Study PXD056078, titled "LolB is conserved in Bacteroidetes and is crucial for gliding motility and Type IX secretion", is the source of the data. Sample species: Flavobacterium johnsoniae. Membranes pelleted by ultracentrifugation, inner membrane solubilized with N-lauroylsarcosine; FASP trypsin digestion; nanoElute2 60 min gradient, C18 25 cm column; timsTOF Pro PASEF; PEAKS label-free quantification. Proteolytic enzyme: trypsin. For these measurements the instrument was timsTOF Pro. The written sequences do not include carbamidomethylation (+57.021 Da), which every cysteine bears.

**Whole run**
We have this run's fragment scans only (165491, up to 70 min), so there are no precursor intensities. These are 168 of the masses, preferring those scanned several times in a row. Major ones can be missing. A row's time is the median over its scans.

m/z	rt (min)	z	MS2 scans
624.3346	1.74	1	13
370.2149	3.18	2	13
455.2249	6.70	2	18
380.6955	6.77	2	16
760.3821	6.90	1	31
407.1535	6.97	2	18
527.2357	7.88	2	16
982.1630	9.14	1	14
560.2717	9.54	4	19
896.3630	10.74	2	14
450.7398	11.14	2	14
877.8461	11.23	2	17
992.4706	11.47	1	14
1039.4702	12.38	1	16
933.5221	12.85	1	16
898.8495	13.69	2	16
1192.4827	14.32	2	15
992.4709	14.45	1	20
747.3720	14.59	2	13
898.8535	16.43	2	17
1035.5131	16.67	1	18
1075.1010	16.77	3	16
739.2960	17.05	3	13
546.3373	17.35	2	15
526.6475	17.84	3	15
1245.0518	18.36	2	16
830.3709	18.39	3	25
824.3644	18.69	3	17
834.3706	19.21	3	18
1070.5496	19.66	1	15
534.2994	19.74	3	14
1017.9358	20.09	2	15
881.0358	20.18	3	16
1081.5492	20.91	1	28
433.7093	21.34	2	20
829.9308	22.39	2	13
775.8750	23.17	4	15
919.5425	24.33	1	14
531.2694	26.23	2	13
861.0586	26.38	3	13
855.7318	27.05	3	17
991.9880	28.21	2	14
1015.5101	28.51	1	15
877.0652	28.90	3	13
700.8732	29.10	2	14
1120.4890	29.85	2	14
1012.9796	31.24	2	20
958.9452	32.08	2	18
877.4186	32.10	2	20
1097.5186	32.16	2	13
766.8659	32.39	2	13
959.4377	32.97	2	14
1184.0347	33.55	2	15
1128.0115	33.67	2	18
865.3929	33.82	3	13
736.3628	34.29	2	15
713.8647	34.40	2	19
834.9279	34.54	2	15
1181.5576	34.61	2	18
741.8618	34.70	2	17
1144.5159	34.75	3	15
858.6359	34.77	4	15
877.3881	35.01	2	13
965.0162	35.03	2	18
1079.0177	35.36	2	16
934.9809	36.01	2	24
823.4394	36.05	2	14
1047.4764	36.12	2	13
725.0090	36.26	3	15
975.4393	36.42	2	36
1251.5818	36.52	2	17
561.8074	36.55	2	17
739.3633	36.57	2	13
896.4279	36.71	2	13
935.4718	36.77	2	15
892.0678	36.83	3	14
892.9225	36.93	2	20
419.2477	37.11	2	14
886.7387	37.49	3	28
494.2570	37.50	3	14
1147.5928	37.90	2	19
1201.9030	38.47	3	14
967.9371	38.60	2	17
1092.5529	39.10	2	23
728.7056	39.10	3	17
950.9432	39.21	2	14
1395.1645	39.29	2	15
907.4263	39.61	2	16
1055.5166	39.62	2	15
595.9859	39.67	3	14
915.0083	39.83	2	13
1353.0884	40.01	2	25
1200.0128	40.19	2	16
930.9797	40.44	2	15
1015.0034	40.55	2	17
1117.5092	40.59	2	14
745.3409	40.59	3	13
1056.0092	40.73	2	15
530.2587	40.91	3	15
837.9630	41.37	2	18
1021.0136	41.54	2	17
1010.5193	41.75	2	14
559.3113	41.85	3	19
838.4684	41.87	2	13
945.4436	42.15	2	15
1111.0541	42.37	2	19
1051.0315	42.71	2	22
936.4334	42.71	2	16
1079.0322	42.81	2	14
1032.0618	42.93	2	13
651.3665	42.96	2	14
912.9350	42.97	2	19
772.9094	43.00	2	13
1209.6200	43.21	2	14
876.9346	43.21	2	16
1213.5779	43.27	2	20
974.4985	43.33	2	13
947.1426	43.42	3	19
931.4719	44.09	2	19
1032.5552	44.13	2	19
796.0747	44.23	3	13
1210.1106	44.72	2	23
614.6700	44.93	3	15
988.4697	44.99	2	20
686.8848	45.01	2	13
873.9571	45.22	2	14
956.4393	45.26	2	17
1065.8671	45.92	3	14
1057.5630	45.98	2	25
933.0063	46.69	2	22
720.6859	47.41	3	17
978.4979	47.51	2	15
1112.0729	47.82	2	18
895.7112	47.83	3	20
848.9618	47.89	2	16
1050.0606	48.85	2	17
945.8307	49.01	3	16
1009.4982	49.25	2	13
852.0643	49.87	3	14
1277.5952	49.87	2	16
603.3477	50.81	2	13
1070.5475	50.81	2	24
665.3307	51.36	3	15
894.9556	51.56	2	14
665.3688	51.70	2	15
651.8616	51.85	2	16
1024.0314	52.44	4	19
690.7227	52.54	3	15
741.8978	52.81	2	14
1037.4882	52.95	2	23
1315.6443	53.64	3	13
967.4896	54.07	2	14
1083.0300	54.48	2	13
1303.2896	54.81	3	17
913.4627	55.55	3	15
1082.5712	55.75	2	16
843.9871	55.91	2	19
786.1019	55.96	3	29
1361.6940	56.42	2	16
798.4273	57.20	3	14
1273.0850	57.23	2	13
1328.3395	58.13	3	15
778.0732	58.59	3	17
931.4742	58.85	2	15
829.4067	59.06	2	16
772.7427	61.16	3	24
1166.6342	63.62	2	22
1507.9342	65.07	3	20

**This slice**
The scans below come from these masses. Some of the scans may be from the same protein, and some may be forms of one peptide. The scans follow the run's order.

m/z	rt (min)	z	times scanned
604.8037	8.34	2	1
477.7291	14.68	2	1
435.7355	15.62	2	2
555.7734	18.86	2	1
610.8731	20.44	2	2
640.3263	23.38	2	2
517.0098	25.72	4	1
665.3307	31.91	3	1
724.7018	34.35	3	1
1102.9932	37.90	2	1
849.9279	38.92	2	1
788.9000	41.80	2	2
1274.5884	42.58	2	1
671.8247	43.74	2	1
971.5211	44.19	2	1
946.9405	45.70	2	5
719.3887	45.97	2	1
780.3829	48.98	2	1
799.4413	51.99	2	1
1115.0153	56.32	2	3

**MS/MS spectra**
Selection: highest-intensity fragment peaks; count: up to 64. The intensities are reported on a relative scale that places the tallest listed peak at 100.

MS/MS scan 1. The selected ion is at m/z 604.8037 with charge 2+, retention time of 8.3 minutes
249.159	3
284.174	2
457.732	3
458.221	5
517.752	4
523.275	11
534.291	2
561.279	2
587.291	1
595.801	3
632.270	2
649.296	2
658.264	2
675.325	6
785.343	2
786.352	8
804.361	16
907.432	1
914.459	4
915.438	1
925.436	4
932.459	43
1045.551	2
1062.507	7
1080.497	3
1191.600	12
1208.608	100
Marked peaks:
y2 +HK: 284.174
y4 +NY: 561.279
y5 +N: 675.325
y6 +E: 804.361
y7 +K: 932.459
y8 +L: 1045.551
y8(2+): 523.275
b4: 534.291
b7 +NNY: 925.436
b8 +H: 1062.507
y6-H2O: 786.352
y7-H2O: 914.459
y7-NH3: 915.438
y7-H2O(2+): 457.732
y7-NH3(2+): 458.221
b7-H2O: 907.432
a2: 249.159
precursor-H2O(2+): 595.801
precursor: 1208.608
Peptide candidates:
  YLKENNYHK, 99%
From: Phosphodiesterase (Fjoh_0351, A5FN29)

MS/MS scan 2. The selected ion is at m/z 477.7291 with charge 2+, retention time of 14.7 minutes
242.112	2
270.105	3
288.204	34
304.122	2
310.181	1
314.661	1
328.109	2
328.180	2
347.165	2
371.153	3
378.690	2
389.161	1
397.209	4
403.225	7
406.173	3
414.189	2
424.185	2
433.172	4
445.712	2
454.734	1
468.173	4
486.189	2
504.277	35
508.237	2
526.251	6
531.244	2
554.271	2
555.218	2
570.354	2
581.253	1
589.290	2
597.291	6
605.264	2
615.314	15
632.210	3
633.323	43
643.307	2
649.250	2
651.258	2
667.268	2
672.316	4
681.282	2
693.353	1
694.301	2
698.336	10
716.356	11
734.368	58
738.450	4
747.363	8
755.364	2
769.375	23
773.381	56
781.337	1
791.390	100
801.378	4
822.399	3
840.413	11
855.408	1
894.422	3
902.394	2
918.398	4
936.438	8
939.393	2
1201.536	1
Marked peaks:
y2 +IR: 288.204
y3 +D: 403.225
y4 +T: 504.277
y5 +E: 633.323
y6 +T: 734.368
y7 +G: 791.390
b6: 667.268
y5-H2O: 615.314
y6-H2O: 716.356
y7-H2O: 773.381
b4-H2O: 433.172
b6-H2O: 649.250
Peptide candidates:
  YGTETDIR, 99%
From: Phosphodiesterase (Fjoh_0351, A5FN29)

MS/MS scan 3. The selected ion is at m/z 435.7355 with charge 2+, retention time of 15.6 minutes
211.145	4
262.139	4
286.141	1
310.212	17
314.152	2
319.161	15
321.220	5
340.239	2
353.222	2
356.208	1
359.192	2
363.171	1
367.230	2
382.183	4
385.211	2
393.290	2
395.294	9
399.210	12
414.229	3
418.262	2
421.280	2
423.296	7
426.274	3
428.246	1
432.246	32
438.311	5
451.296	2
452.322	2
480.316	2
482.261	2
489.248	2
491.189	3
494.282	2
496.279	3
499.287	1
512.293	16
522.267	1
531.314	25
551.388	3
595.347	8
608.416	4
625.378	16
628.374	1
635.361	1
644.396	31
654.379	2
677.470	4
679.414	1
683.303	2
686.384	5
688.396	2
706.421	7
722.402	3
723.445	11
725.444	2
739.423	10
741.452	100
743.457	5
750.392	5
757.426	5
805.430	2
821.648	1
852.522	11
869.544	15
Marked peaks:
y3 +SHR: 399.210
y4 +I: 512.293
y5 +I: 625.378
y6 +N: 739.423
y3-NH3: 382.183
y4-H2O: 494.282
y6-NH3: 722.402
Peptide candidates:
  MNIISHR, 90%
From: Phosphodiesterase (Fjoh_0351, A5FN29)
Probably co-isolated: KPLVIGDK (2+, m/z 435.28): y2 262.139, y3 319.161, y4 432.246, b4 438.311, y5 531.314, b5 551.388, b6 608.416, y6 644.396, b7 723.445, y7 741.452

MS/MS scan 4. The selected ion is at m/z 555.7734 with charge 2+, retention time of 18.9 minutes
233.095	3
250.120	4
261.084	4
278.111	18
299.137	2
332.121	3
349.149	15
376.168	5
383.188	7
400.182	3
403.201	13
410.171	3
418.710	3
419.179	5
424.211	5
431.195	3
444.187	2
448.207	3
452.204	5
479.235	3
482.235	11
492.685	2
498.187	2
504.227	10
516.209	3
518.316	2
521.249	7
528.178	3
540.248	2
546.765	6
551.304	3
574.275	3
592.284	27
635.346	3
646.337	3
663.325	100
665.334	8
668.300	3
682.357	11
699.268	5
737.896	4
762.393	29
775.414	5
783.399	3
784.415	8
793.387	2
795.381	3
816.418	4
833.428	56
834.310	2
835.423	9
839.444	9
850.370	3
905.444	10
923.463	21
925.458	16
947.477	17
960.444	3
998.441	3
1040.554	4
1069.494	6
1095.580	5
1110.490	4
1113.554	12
Marked peaks:
y4: 521.249
y5 +A: 592.284
y6 +A: 663.325
y7 +V: 762.393
y8 +A: 833.428
y9 +N: 947.477
b2 +YN: 278.111
b3 +A: 349.149
y3-NH3: 376.168
y4-NH3: 504.227
y5-H2O: 574.275
b2-NH3: 261.084
b3-NH3: 332.121
b4-NH3: 431.195
a2: 250.120
precursor-H2O(2+): 546.765
Peptide candidates:
  YNAVAAQMSR, 99%
From: Argininosuccinate lyase (argH, A0A1J7BQQ0)

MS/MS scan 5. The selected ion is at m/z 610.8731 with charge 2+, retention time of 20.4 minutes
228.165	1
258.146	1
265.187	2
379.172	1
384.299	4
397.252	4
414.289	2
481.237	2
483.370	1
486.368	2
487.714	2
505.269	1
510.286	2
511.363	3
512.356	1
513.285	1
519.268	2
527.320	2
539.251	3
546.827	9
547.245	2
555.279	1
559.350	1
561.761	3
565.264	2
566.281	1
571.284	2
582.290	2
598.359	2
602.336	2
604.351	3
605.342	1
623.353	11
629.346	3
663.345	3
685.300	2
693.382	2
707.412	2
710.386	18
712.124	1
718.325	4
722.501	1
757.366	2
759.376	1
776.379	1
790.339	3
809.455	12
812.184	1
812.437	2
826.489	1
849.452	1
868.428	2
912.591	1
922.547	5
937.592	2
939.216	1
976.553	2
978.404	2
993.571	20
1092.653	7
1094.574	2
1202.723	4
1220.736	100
Marked peaks:
y5: 623.353
y6 +S: 710.386
y7 +V: 809.455
y8 +I: 922.547
y9 +A: 993.571
y10 +V: 1092.653
y10(2+): 546.827
b5: 511.363
y5-H2O: 605.342
y9-NH3: 976.553
a5: 483.370
precursor: 1220.736
Peptide candidates:
  KVAIVSPELHK, 99%
From: Phosphodiesterase (Fjoh_0351, A5FN29)

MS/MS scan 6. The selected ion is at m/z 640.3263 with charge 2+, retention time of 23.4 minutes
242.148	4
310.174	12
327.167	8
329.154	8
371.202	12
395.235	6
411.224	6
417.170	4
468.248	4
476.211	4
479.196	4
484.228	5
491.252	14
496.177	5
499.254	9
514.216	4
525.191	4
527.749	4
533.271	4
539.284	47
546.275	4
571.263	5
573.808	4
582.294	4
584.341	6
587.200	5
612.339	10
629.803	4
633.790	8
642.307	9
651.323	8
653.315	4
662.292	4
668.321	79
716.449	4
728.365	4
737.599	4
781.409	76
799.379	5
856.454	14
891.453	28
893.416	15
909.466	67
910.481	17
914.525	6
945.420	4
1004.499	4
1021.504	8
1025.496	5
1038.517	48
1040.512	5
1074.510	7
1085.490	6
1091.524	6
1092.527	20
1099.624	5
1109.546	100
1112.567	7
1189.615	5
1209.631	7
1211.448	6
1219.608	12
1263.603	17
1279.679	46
Marked peaks:
y2 +YK: 310.174
y3 +T: 411.224
y4 +G: 468.248
y5 +A: 539.284
y6 +E: 668.321
y7 +L: 781.409
y8 +Q: 909.466
y9 +E: 1038.517
y10 +A: 1109.546
b3 +AVA: 242.148
b5 +EQ: 499.254
b6 +L: 612.339
y8-H2O: 891.453
y9-NH3: 1021.504
y10-H2O: 1091.524
y10-NH3: 1092.527
y10-H2O(2+): 546.275
a6: 584.341
Peptide candidates:
  AVAEQLEAGTYK, 99%
From: Argininosuccinate lyase (argH, A0A1J7BQQ0)

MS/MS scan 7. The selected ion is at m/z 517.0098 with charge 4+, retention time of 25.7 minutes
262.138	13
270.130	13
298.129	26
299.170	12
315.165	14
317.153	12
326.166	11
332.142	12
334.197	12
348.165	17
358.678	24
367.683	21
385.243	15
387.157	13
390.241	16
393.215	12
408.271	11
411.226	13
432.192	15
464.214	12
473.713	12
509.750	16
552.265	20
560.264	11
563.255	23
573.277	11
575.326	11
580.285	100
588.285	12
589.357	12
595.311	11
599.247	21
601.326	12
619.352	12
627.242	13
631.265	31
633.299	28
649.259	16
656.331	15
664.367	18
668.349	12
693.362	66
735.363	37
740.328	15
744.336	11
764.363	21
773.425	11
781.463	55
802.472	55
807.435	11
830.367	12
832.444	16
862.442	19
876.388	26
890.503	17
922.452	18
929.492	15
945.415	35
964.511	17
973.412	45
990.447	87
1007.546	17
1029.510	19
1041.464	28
Marked peaks:
y2 +DK: 262.138
y3 +K: 390.241
y7: 802.472
y10(2+) +NLC: 595.311
b6: 649.259
b8 +IN: 876.388
b9 +N: 990.447
b10(2+) +L: 552.265
b6-H2O: 631.265
b7-H2O: 744.336
b9-NH3: 973.412
int. SIN: 315.165
Peptide candidates:
  HTHEGSINNLCLDAIKDK, 90%
From: Argininosuccinate lyase (argH, A0A1J7BQQ0)

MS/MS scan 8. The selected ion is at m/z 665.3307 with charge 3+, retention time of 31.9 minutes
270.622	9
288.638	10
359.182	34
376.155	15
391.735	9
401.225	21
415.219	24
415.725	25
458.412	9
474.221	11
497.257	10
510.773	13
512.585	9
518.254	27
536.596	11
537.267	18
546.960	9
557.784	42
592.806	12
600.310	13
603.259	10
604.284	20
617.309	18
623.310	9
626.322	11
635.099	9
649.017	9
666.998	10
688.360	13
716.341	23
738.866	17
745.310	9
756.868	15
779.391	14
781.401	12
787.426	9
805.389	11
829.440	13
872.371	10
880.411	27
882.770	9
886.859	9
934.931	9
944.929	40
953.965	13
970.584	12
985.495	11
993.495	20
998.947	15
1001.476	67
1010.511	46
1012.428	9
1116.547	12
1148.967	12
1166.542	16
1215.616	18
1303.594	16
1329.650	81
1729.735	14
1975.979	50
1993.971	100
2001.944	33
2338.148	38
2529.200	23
Marked peaks:
y4: 518.254
y7 +TNF: 880.411
y8 +L: 993.495
y8(2+): 497.257
b4: 474.221
b5 +E: 603.259
b6 +I: 716.341
b7 +I: 829.440
b7(2+): 415.219
b9 +GD: 1001.476
b10(2+) +L: 557.784
b11 +T: 1215.616
b12 +N: 1329.650
b13(2+) +F: 738.866
precursor: 1993.971
Peptide candidates:
  HQAHEIIGDLTNFQDQK, 99%
From: SMI1/KNR4 family protein (SAMN05444388_11049, A0A1M5SLN3)

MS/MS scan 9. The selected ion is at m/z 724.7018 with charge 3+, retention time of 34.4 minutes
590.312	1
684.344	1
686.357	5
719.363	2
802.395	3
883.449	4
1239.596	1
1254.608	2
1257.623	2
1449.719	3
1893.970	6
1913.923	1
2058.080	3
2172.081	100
Marked peaks:
y5: 590.312
y7 +PD: 802.395
y11: 1254.608
y12(2+) +I: 684.344
y16(2+): 883.449
y17 +K: 1893.970
y18(3+) +Y: 686.357
b11: 1257.623
b11-H2O: 1239.596
b13-H2O: 1449.719
precursor: 2172.081
Peptide candidates:
  DYKGELVISHDIPDENSLK, 90%
From: Phosphodiesterase (Fjoh_0351, A5FN29)

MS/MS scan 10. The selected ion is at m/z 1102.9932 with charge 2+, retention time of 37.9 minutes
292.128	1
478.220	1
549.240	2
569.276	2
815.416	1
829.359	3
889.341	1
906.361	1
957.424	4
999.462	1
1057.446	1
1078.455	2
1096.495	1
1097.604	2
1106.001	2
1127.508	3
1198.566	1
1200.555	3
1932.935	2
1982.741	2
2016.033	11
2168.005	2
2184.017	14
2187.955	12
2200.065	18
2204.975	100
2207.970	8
Marked peaks:
y4: 569.276
y6 +EM: 829.359
y8 +GI: 999.462
y9 +Q: 1127.508
y10 +A: 1198.566
y16(2+): 957.424
b2 +YQ: 292.128
b4 +WA: 549.240
b7 +NNE: 906.361
b9 +TA: 1078.455
b7-NH3: 889.341
precursor: 2204.975
Peptide candidates:
  YQWANNETAQGIEMYCVK, 90%
From: SMI1/KNR4 family protein (SAMN05444388_11049, A0A1M5SLN3)

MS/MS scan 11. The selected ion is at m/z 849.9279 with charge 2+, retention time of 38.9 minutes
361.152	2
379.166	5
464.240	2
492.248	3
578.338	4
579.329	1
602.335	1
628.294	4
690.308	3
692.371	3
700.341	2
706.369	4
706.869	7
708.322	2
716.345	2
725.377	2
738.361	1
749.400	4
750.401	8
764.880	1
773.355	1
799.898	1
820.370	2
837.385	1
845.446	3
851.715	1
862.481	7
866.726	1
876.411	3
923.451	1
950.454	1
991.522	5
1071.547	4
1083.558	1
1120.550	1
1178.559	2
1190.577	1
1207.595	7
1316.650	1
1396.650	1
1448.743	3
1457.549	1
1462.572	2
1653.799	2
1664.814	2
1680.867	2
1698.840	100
Marked peaks:
y5: 578.338
y6 +N: 692.371
y7 +G: 749.400
y8 +I: 862.481
y9 +E: 991.522
y10 +E: 1120.550
y11 +S: 1207.595
y13 +QI: 1448.743
b3 +YSQ: 379.166
b4 +I: 492.248
b6 +SE: 708.322
b8 +EI: 950.454
y8-NH3: 845.446
y11-NH3: 1190.577
b3-H2O: 361.152
b6-H2O: 690.308
precursor: 1698.840
Peptide candidates:
  YSQISEEIGNGFNIK, 99%
From: SMI1/KNR4 family protein (SAMN05444388_11049, A0A1M5SLN3)

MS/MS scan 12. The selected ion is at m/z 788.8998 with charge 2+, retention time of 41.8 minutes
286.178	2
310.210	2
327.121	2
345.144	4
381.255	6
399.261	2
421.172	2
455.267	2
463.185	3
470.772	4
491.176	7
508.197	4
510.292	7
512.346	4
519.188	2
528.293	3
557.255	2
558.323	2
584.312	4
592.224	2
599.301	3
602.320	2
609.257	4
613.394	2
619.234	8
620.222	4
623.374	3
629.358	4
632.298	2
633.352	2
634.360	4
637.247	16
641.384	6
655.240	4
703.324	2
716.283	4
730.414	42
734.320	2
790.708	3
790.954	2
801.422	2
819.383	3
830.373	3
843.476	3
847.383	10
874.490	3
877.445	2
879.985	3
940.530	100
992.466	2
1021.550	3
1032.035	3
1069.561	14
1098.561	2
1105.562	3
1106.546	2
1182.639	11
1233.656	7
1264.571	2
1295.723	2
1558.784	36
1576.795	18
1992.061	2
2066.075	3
Marked peaks:
y5: 633.352
y6 +P: 730.414
y8(2+) +PI: 470.772
b3 +QSE: 345.144
b4 +Y: 508.197
b5 +E: 637.247
b7 +PI: 847.383
b4-NH3: 491.176
b5-H2O: 619.234
b5-NH3: 620.222
b6-H2O: 716.283
b7-NH3: 830.373
a7: 819.383
precursor: 1576.795
int. IPPF: 455.267
int. PPFIE: 584.312
Peptide candidates:
  QSEYEPIPPFIEK, 90%
From: Phosphodiesterase (Fjoh_0351, A5FN29)

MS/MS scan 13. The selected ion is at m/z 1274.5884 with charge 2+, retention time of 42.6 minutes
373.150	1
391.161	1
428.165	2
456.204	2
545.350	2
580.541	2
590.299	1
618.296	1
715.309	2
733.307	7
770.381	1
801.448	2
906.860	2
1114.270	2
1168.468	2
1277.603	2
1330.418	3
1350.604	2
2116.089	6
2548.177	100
Marked peaks:
y7: 801.448
b3 +NEF: 391.161
b5 +NL: 618.296
b6 +D: 733.307
b3-H2O: 373.150
b6-H2O: 715.309
precursor: 2548.177
Peptide candidates:
  NEFNLDPIESNEETDEIVNQAK, 60%
  other, 40%
From: SMI1/KNR4 family protein (SAMN05444388_11049, A0A1M5SLN3), if the peptide is right

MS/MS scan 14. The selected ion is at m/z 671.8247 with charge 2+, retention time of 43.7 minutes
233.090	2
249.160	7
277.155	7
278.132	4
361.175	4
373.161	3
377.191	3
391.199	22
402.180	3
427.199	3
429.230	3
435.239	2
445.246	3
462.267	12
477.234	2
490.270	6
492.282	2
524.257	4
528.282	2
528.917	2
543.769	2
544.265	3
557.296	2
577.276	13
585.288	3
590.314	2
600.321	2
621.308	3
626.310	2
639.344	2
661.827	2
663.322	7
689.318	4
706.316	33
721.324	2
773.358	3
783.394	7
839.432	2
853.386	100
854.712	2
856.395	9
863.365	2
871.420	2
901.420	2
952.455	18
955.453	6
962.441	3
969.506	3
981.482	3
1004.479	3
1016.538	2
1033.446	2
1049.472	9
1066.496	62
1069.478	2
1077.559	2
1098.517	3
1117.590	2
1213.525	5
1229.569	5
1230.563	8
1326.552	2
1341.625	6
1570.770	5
Marked peaks:
y4: 577.276
y5 +E: 706.316
y6 +F: 853.386
y6(2+): 427.199
y7 +V: 952.455
y8 +N: 1066.496
y9 +Y: 1229.569
b2 +IY: 277.155
b3 +N: 391.199
b4 +V: 490.270
y8-NH3: 1049.472
a2: 249.160
precursor-NH3(2+): 663.322
Peptide candidates:
  IYNVFEDTWR, 99%
From: SMI1/KNR4 family protein (SAMN05444388_11049, A0A1M5SLN3)

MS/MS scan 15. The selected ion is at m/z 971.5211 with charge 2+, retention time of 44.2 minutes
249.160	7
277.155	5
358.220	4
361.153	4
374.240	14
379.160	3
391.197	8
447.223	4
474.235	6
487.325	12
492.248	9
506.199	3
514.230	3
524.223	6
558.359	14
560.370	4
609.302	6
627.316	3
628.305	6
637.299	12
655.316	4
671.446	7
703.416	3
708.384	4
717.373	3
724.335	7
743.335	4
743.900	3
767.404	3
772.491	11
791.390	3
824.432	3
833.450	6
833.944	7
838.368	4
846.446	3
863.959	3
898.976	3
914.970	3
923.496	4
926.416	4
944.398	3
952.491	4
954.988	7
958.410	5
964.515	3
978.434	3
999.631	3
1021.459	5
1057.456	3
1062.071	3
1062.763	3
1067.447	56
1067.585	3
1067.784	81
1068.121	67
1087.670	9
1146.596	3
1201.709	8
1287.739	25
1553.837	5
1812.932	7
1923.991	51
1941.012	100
Marked peaks:
y3 +NIK: 374.240
y4 +L: 487.325
y5 +A: 558.359
y6 +L: 671.446
y7 +T: 772.491
y9 +NL: 999.631
y12 +SNS: 1287.739
y15(2+) +NTY: 833.450
y16(2+) +Y: 914.970
b2 +IY: 277.155
b3 +N: 391.197
b4 +T: 492.248
b5 +Y: 655.316
b9: 1057.456
y13-NH3(2+): 717.373
y14-H2O(2+): 767.404
y15-H2O(2+): 824.432
b4-H2O: 474.235
b5-H2O: 637.299
b6-H2O: 724.335
b7-H2O: 838.368
a2: 249.160
a5: 627.316
int. YNT-H2O: 361.153
int. YNT: 379.160
Peptide candidates:
  IYNTYSNSNLTLALNIK, 99%
From: Phosphodiesterase (Fjoh_0351, A5FN29)

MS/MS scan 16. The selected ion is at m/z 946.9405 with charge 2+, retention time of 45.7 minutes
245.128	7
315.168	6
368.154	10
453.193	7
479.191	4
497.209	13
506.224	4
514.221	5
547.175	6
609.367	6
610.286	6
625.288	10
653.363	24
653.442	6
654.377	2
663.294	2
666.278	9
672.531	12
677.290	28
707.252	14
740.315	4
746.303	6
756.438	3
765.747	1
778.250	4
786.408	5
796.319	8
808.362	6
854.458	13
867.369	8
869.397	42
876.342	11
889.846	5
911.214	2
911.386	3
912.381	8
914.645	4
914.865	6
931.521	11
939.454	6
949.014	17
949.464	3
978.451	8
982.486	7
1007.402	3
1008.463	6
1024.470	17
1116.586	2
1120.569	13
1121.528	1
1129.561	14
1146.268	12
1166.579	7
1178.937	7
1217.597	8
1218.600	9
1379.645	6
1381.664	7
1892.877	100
Marked peaks:
y5: 625.288
y7 +PF: 869.397
y8 +I: 982.486
y9 +F: 1129.561
y11 +YS: 1379.645
b5: 514.221
b6 +Y: 677.290
b8 +SF: 911.386
b9 +I: 1024.470
b10 +P: 1121.528
y3-H2O: 315.168
b4-NH3: 368.154
b7-H2O: 746.303
precursor: 1892.877
int. PFEYE: 666.278
Peptide candidates:
  VGNNEYSFIPFEYEGK, 90%
From: SMI1/KNR4 family protein (SAMN05444388_11049, A0A1M5SLN3)

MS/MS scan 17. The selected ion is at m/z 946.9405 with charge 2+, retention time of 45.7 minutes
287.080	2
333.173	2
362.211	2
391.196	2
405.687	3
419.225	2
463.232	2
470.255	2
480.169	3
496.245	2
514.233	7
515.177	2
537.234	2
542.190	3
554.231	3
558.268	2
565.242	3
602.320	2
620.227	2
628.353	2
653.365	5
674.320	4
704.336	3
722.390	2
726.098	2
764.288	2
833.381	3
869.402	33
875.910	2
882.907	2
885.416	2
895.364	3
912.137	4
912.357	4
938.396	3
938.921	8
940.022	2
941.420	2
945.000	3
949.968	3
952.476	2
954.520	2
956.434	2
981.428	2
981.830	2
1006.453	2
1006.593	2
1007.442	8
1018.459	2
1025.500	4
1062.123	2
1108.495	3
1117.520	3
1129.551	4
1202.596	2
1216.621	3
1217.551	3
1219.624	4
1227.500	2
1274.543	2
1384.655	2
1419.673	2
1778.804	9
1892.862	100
Same precursor as scan 16 and at about the same time. Recurring here: that scan's b5, y7 and y9.
Marked peaks:
y3 +EGK: 333.173
y4 +Y: 496.245
y7 +PFE: 869.402
y9 +FI: 1129.551
b5: 514.233
b9-H2O: 1006.453
b9-NH3: 1007.442
precursor: 1892.862
Peptide candidates:
  VGNNEYSFIPFEYEGK, 90%
From: SMI1/KNR4 family protein (SAMN05444388_11049, A0A1M5SLN3)

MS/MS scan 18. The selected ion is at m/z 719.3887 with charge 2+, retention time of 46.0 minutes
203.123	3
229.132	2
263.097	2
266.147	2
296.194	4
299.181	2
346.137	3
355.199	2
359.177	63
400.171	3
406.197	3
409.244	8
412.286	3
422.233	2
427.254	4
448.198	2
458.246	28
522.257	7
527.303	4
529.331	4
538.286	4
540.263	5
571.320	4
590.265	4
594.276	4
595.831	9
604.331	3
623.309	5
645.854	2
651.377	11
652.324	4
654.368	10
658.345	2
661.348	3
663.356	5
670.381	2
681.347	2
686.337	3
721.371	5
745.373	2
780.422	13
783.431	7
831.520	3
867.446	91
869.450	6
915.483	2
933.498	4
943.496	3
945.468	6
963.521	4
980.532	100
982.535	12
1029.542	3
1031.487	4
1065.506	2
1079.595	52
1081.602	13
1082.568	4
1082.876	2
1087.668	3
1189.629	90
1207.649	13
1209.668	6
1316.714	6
Marked peaks:
y3 +YVK: 409.244
y4 +E: 538.286
y5 +L: 651.377
y6 +E: 780.422
y7 +S: 867.446
y8 +L: 980.532
y9 +V: 1079.595
y10 +Q: 1207.649
y10(2+): 604.331
b3 +MVQ: 359.177
b4 +V: 458.246
b5 +L: 571.320
b9: 1029.542
y8-NH3: 963.521
y10-H2O: 1189.629
a2: 203.123
int. LEY: 406.197
Peptide candidates:
  MVQVLSELEYVK, 99%
From: SMI1/KNR4 family protein (SAMN05444388_11049, A0A1M5SLN3)

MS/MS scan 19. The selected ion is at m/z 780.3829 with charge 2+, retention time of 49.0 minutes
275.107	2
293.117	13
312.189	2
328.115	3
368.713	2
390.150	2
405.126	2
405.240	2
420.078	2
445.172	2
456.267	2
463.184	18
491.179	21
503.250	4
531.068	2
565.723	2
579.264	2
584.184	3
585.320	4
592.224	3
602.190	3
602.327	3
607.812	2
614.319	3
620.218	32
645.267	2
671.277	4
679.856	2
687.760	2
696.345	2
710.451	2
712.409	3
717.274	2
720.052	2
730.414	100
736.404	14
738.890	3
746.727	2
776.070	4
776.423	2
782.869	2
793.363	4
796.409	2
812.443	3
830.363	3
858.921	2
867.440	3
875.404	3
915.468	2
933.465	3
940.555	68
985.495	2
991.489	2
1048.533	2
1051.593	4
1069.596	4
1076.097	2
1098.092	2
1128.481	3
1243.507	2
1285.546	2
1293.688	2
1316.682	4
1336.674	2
Against scan 12, this peptide measures about 17.03 Da lighter. Shared peaks include scan 12's y6. Shifted by that mass: that scan's b3 to 328.115, b5 to 620.218, b7 to 830.363.
Marked peaks:
y6: 730.414
y8 +PI: 940.555
y9 +E: 1069.596
b3 +[Gln->pyro-Glu]-QSE: 328.115
b4 +Y: 491.179
b5 +E: 620.218
b6 +P: 717.274
b7 +I: 830.363
y6-H2O: 712.409
y9-H2O: 1051.593
a4: 463.184
a5: 592.224
int. YEPI: 503.250
Peptide candidates:
  [Gln->pyro-Glu]-QSEYEPIPPFIEK, 90%
From: Phosphodiesterase (Fjoh_0351, A5FN29)

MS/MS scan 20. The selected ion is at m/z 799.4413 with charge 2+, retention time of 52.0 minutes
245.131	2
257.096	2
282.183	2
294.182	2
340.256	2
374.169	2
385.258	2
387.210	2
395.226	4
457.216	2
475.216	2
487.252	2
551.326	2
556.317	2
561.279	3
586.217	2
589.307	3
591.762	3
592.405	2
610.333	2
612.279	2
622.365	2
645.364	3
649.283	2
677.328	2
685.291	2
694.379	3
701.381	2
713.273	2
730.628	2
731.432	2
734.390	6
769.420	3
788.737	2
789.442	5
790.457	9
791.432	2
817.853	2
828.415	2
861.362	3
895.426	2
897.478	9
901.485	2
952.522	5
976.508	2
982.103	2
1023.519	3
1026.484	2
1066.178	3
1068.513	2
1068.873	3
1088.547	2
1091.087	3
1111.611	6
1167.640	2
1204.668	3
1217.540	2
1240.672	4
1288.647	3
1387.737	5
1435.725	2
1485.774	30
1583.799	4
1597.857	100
Marked peaks:
y2 +FK: 294.182
y3 +T: 395.226
y5 +GV: 551.326
y6 +A: 622.365
y7 +F: 769.420
y8 +Q: 897.478
y10 +TI: 1111.611
y10(2+): 556.317
y11 +E: 1240.672
y12 +F: 1387.737
y12(2+): 694.379
b4: 487.252
b6 +TI: 701.381
b8 +QF: 976.508
y13-NH3(2+): 734.390
precursor: 1597.857
Peptide candidates:
  IPFETIQFAGVTFK, 99%
From: SMI1/KNR4 family protein (SAMN05444388_11049, A0A1M5SLN3)

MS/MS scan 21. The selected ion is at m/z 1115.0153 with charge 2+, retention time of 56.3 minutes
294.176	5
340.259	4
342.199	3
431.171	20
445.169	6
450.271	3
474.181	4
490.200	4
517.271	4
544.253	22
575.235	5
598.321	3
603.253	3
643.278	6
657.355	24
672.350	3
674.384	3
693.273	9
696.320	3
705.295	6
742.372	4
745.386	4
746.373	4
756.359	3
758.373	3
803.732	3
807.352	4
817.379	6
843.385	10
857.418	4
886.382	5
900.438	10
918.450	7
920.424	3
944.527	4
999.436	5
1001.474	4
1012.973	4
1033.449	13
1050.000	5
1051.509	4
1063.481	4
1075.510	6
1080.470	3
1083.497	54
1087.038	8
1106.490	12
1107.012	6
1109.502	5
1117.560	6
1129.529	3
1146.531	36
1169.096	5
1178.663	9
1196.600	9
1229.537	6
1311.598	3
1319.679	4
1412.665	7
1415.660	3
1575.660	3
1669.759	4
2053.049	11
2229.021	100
Marked peaks:
y2 +FK: 294.176
y6: 742.372
y7 +D: 857.418
y9 +PE: 1083.497
y10 +L: 1196.600
y11 +D: 1311.598
y12 +T: 1412.665
y14(2+) +LC: 843.385
b4: 431.171
b5 +I: 544.253
b6 +L: 657.355
b7 +C: 817.379
b9 +TD: 1033.449
b10 +L: 1146.531
precursor-NH3(2+): 1106.490
precursor: 2229.021
int. IIL: 340.259
int. DII: 342.199
Peptide candidates:
  SDDIILCTDLPEDATEFFK, 99%
From: Phosphodiesterase (Fjoh_0351, A5FN29)

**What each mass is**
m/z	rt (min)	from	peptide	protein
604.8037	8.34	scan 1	YLKENNYHK	Phosphodiesterase (A5FN29)
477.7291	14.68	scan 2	YGTETDIR	Phosphodiesterase (A5FN29)
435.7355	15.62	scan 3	MNIISHR	Phosphodiesterase (A5FN29)
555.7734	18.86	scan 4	YNAVAAQMSR	argH
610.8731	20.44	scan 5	KVAIVSPELHK	Phosphodiesterase (A5FN29)
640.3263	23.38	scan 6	AVAEQLEAGTYK	argH
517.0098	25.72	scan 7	HTHEGSINNLCLDAIKDK	argH
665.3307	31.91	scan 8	HQAHEIIGDLTNFQDQK	SMI1/KNR4 family protein (A0A1M5SLN3)
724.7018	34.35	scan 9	DYKGELVISHDIPDENSLK	Phosphodiesterase (A5FN29)
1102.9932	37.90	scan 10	YQWANNETAQGIEMYCVK	SMI1/KNR4 family protein (A0A1M5SLN3)
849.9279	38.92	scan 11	YSQISEEIGNGFNIK	SMI1/KNR4 family protein (A0A1M5SLN3)
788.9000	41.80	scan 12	QSEYEPIPPFIEK	Phosphodiesterase (A5FN29)
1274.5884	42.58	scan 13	NEFNLDPIESNEETDEIVNQAK (uncertain)	SMI1/KNR4 family protein (A0A1M5SLN3), if the peptide is right
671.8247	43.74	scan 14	IYNVFEDTWR	SMI1/KNR4 family protein (A0A1M5SLN3)
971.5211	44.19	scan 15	IYNTYSNSNLTLALNIK	Phosphodiesterase (A5FN29)
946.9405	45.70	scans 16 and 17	VGNNEYSFIPFEYEGK	SMI1/KNR4 family protein (A0A1M5SLN3)
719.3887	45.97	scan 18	MVQVLSELEYVK	SMI1/KNR4 family protein (A0A1M5SLN3)
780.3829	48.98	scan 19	[Gln->pyro-Glu]-QSEYEPIPPFIEK	Phosphodiesterase (A5FN29)
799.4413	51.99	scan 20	IPFETIQFAGVTFK	SMI1/KNR4 family protein (A0A1M5SLN3)
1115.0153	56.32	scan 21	SDDIILCTDLPEDATEFFK	Phosphodiesterase (A5FN29)

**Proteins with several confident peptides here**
- Scans 1, 2, 3, 5, 9, 12, 15, 19 and 21: 8 peptides of Phosphodiesterase (Fjoh_0351, A5FN29). These scans cover residues 1-7, 30-56, 63-79, 123-135, 163-173 and 182-209 of its 209 residues.
- Scans 4, 6 and 7: 3 peptides of Argininosuccinate lyase (argH, A0A1J7BQQ0). These scans cover residues 222-231, 386-397 and 404-421 of its 426 residues.
- Scans 8, 10, 11, 14, 16, 17, 18 and 20: 7 peptides of SMI1/KNR4 family protein (SAMN05444388_11049, A0A1M5SLN3). These scans cover residues 22-35, 40-66, 282-293, 302-317, 319-333 and 360-377 of its 610 residues. Scan 13 may belong here too.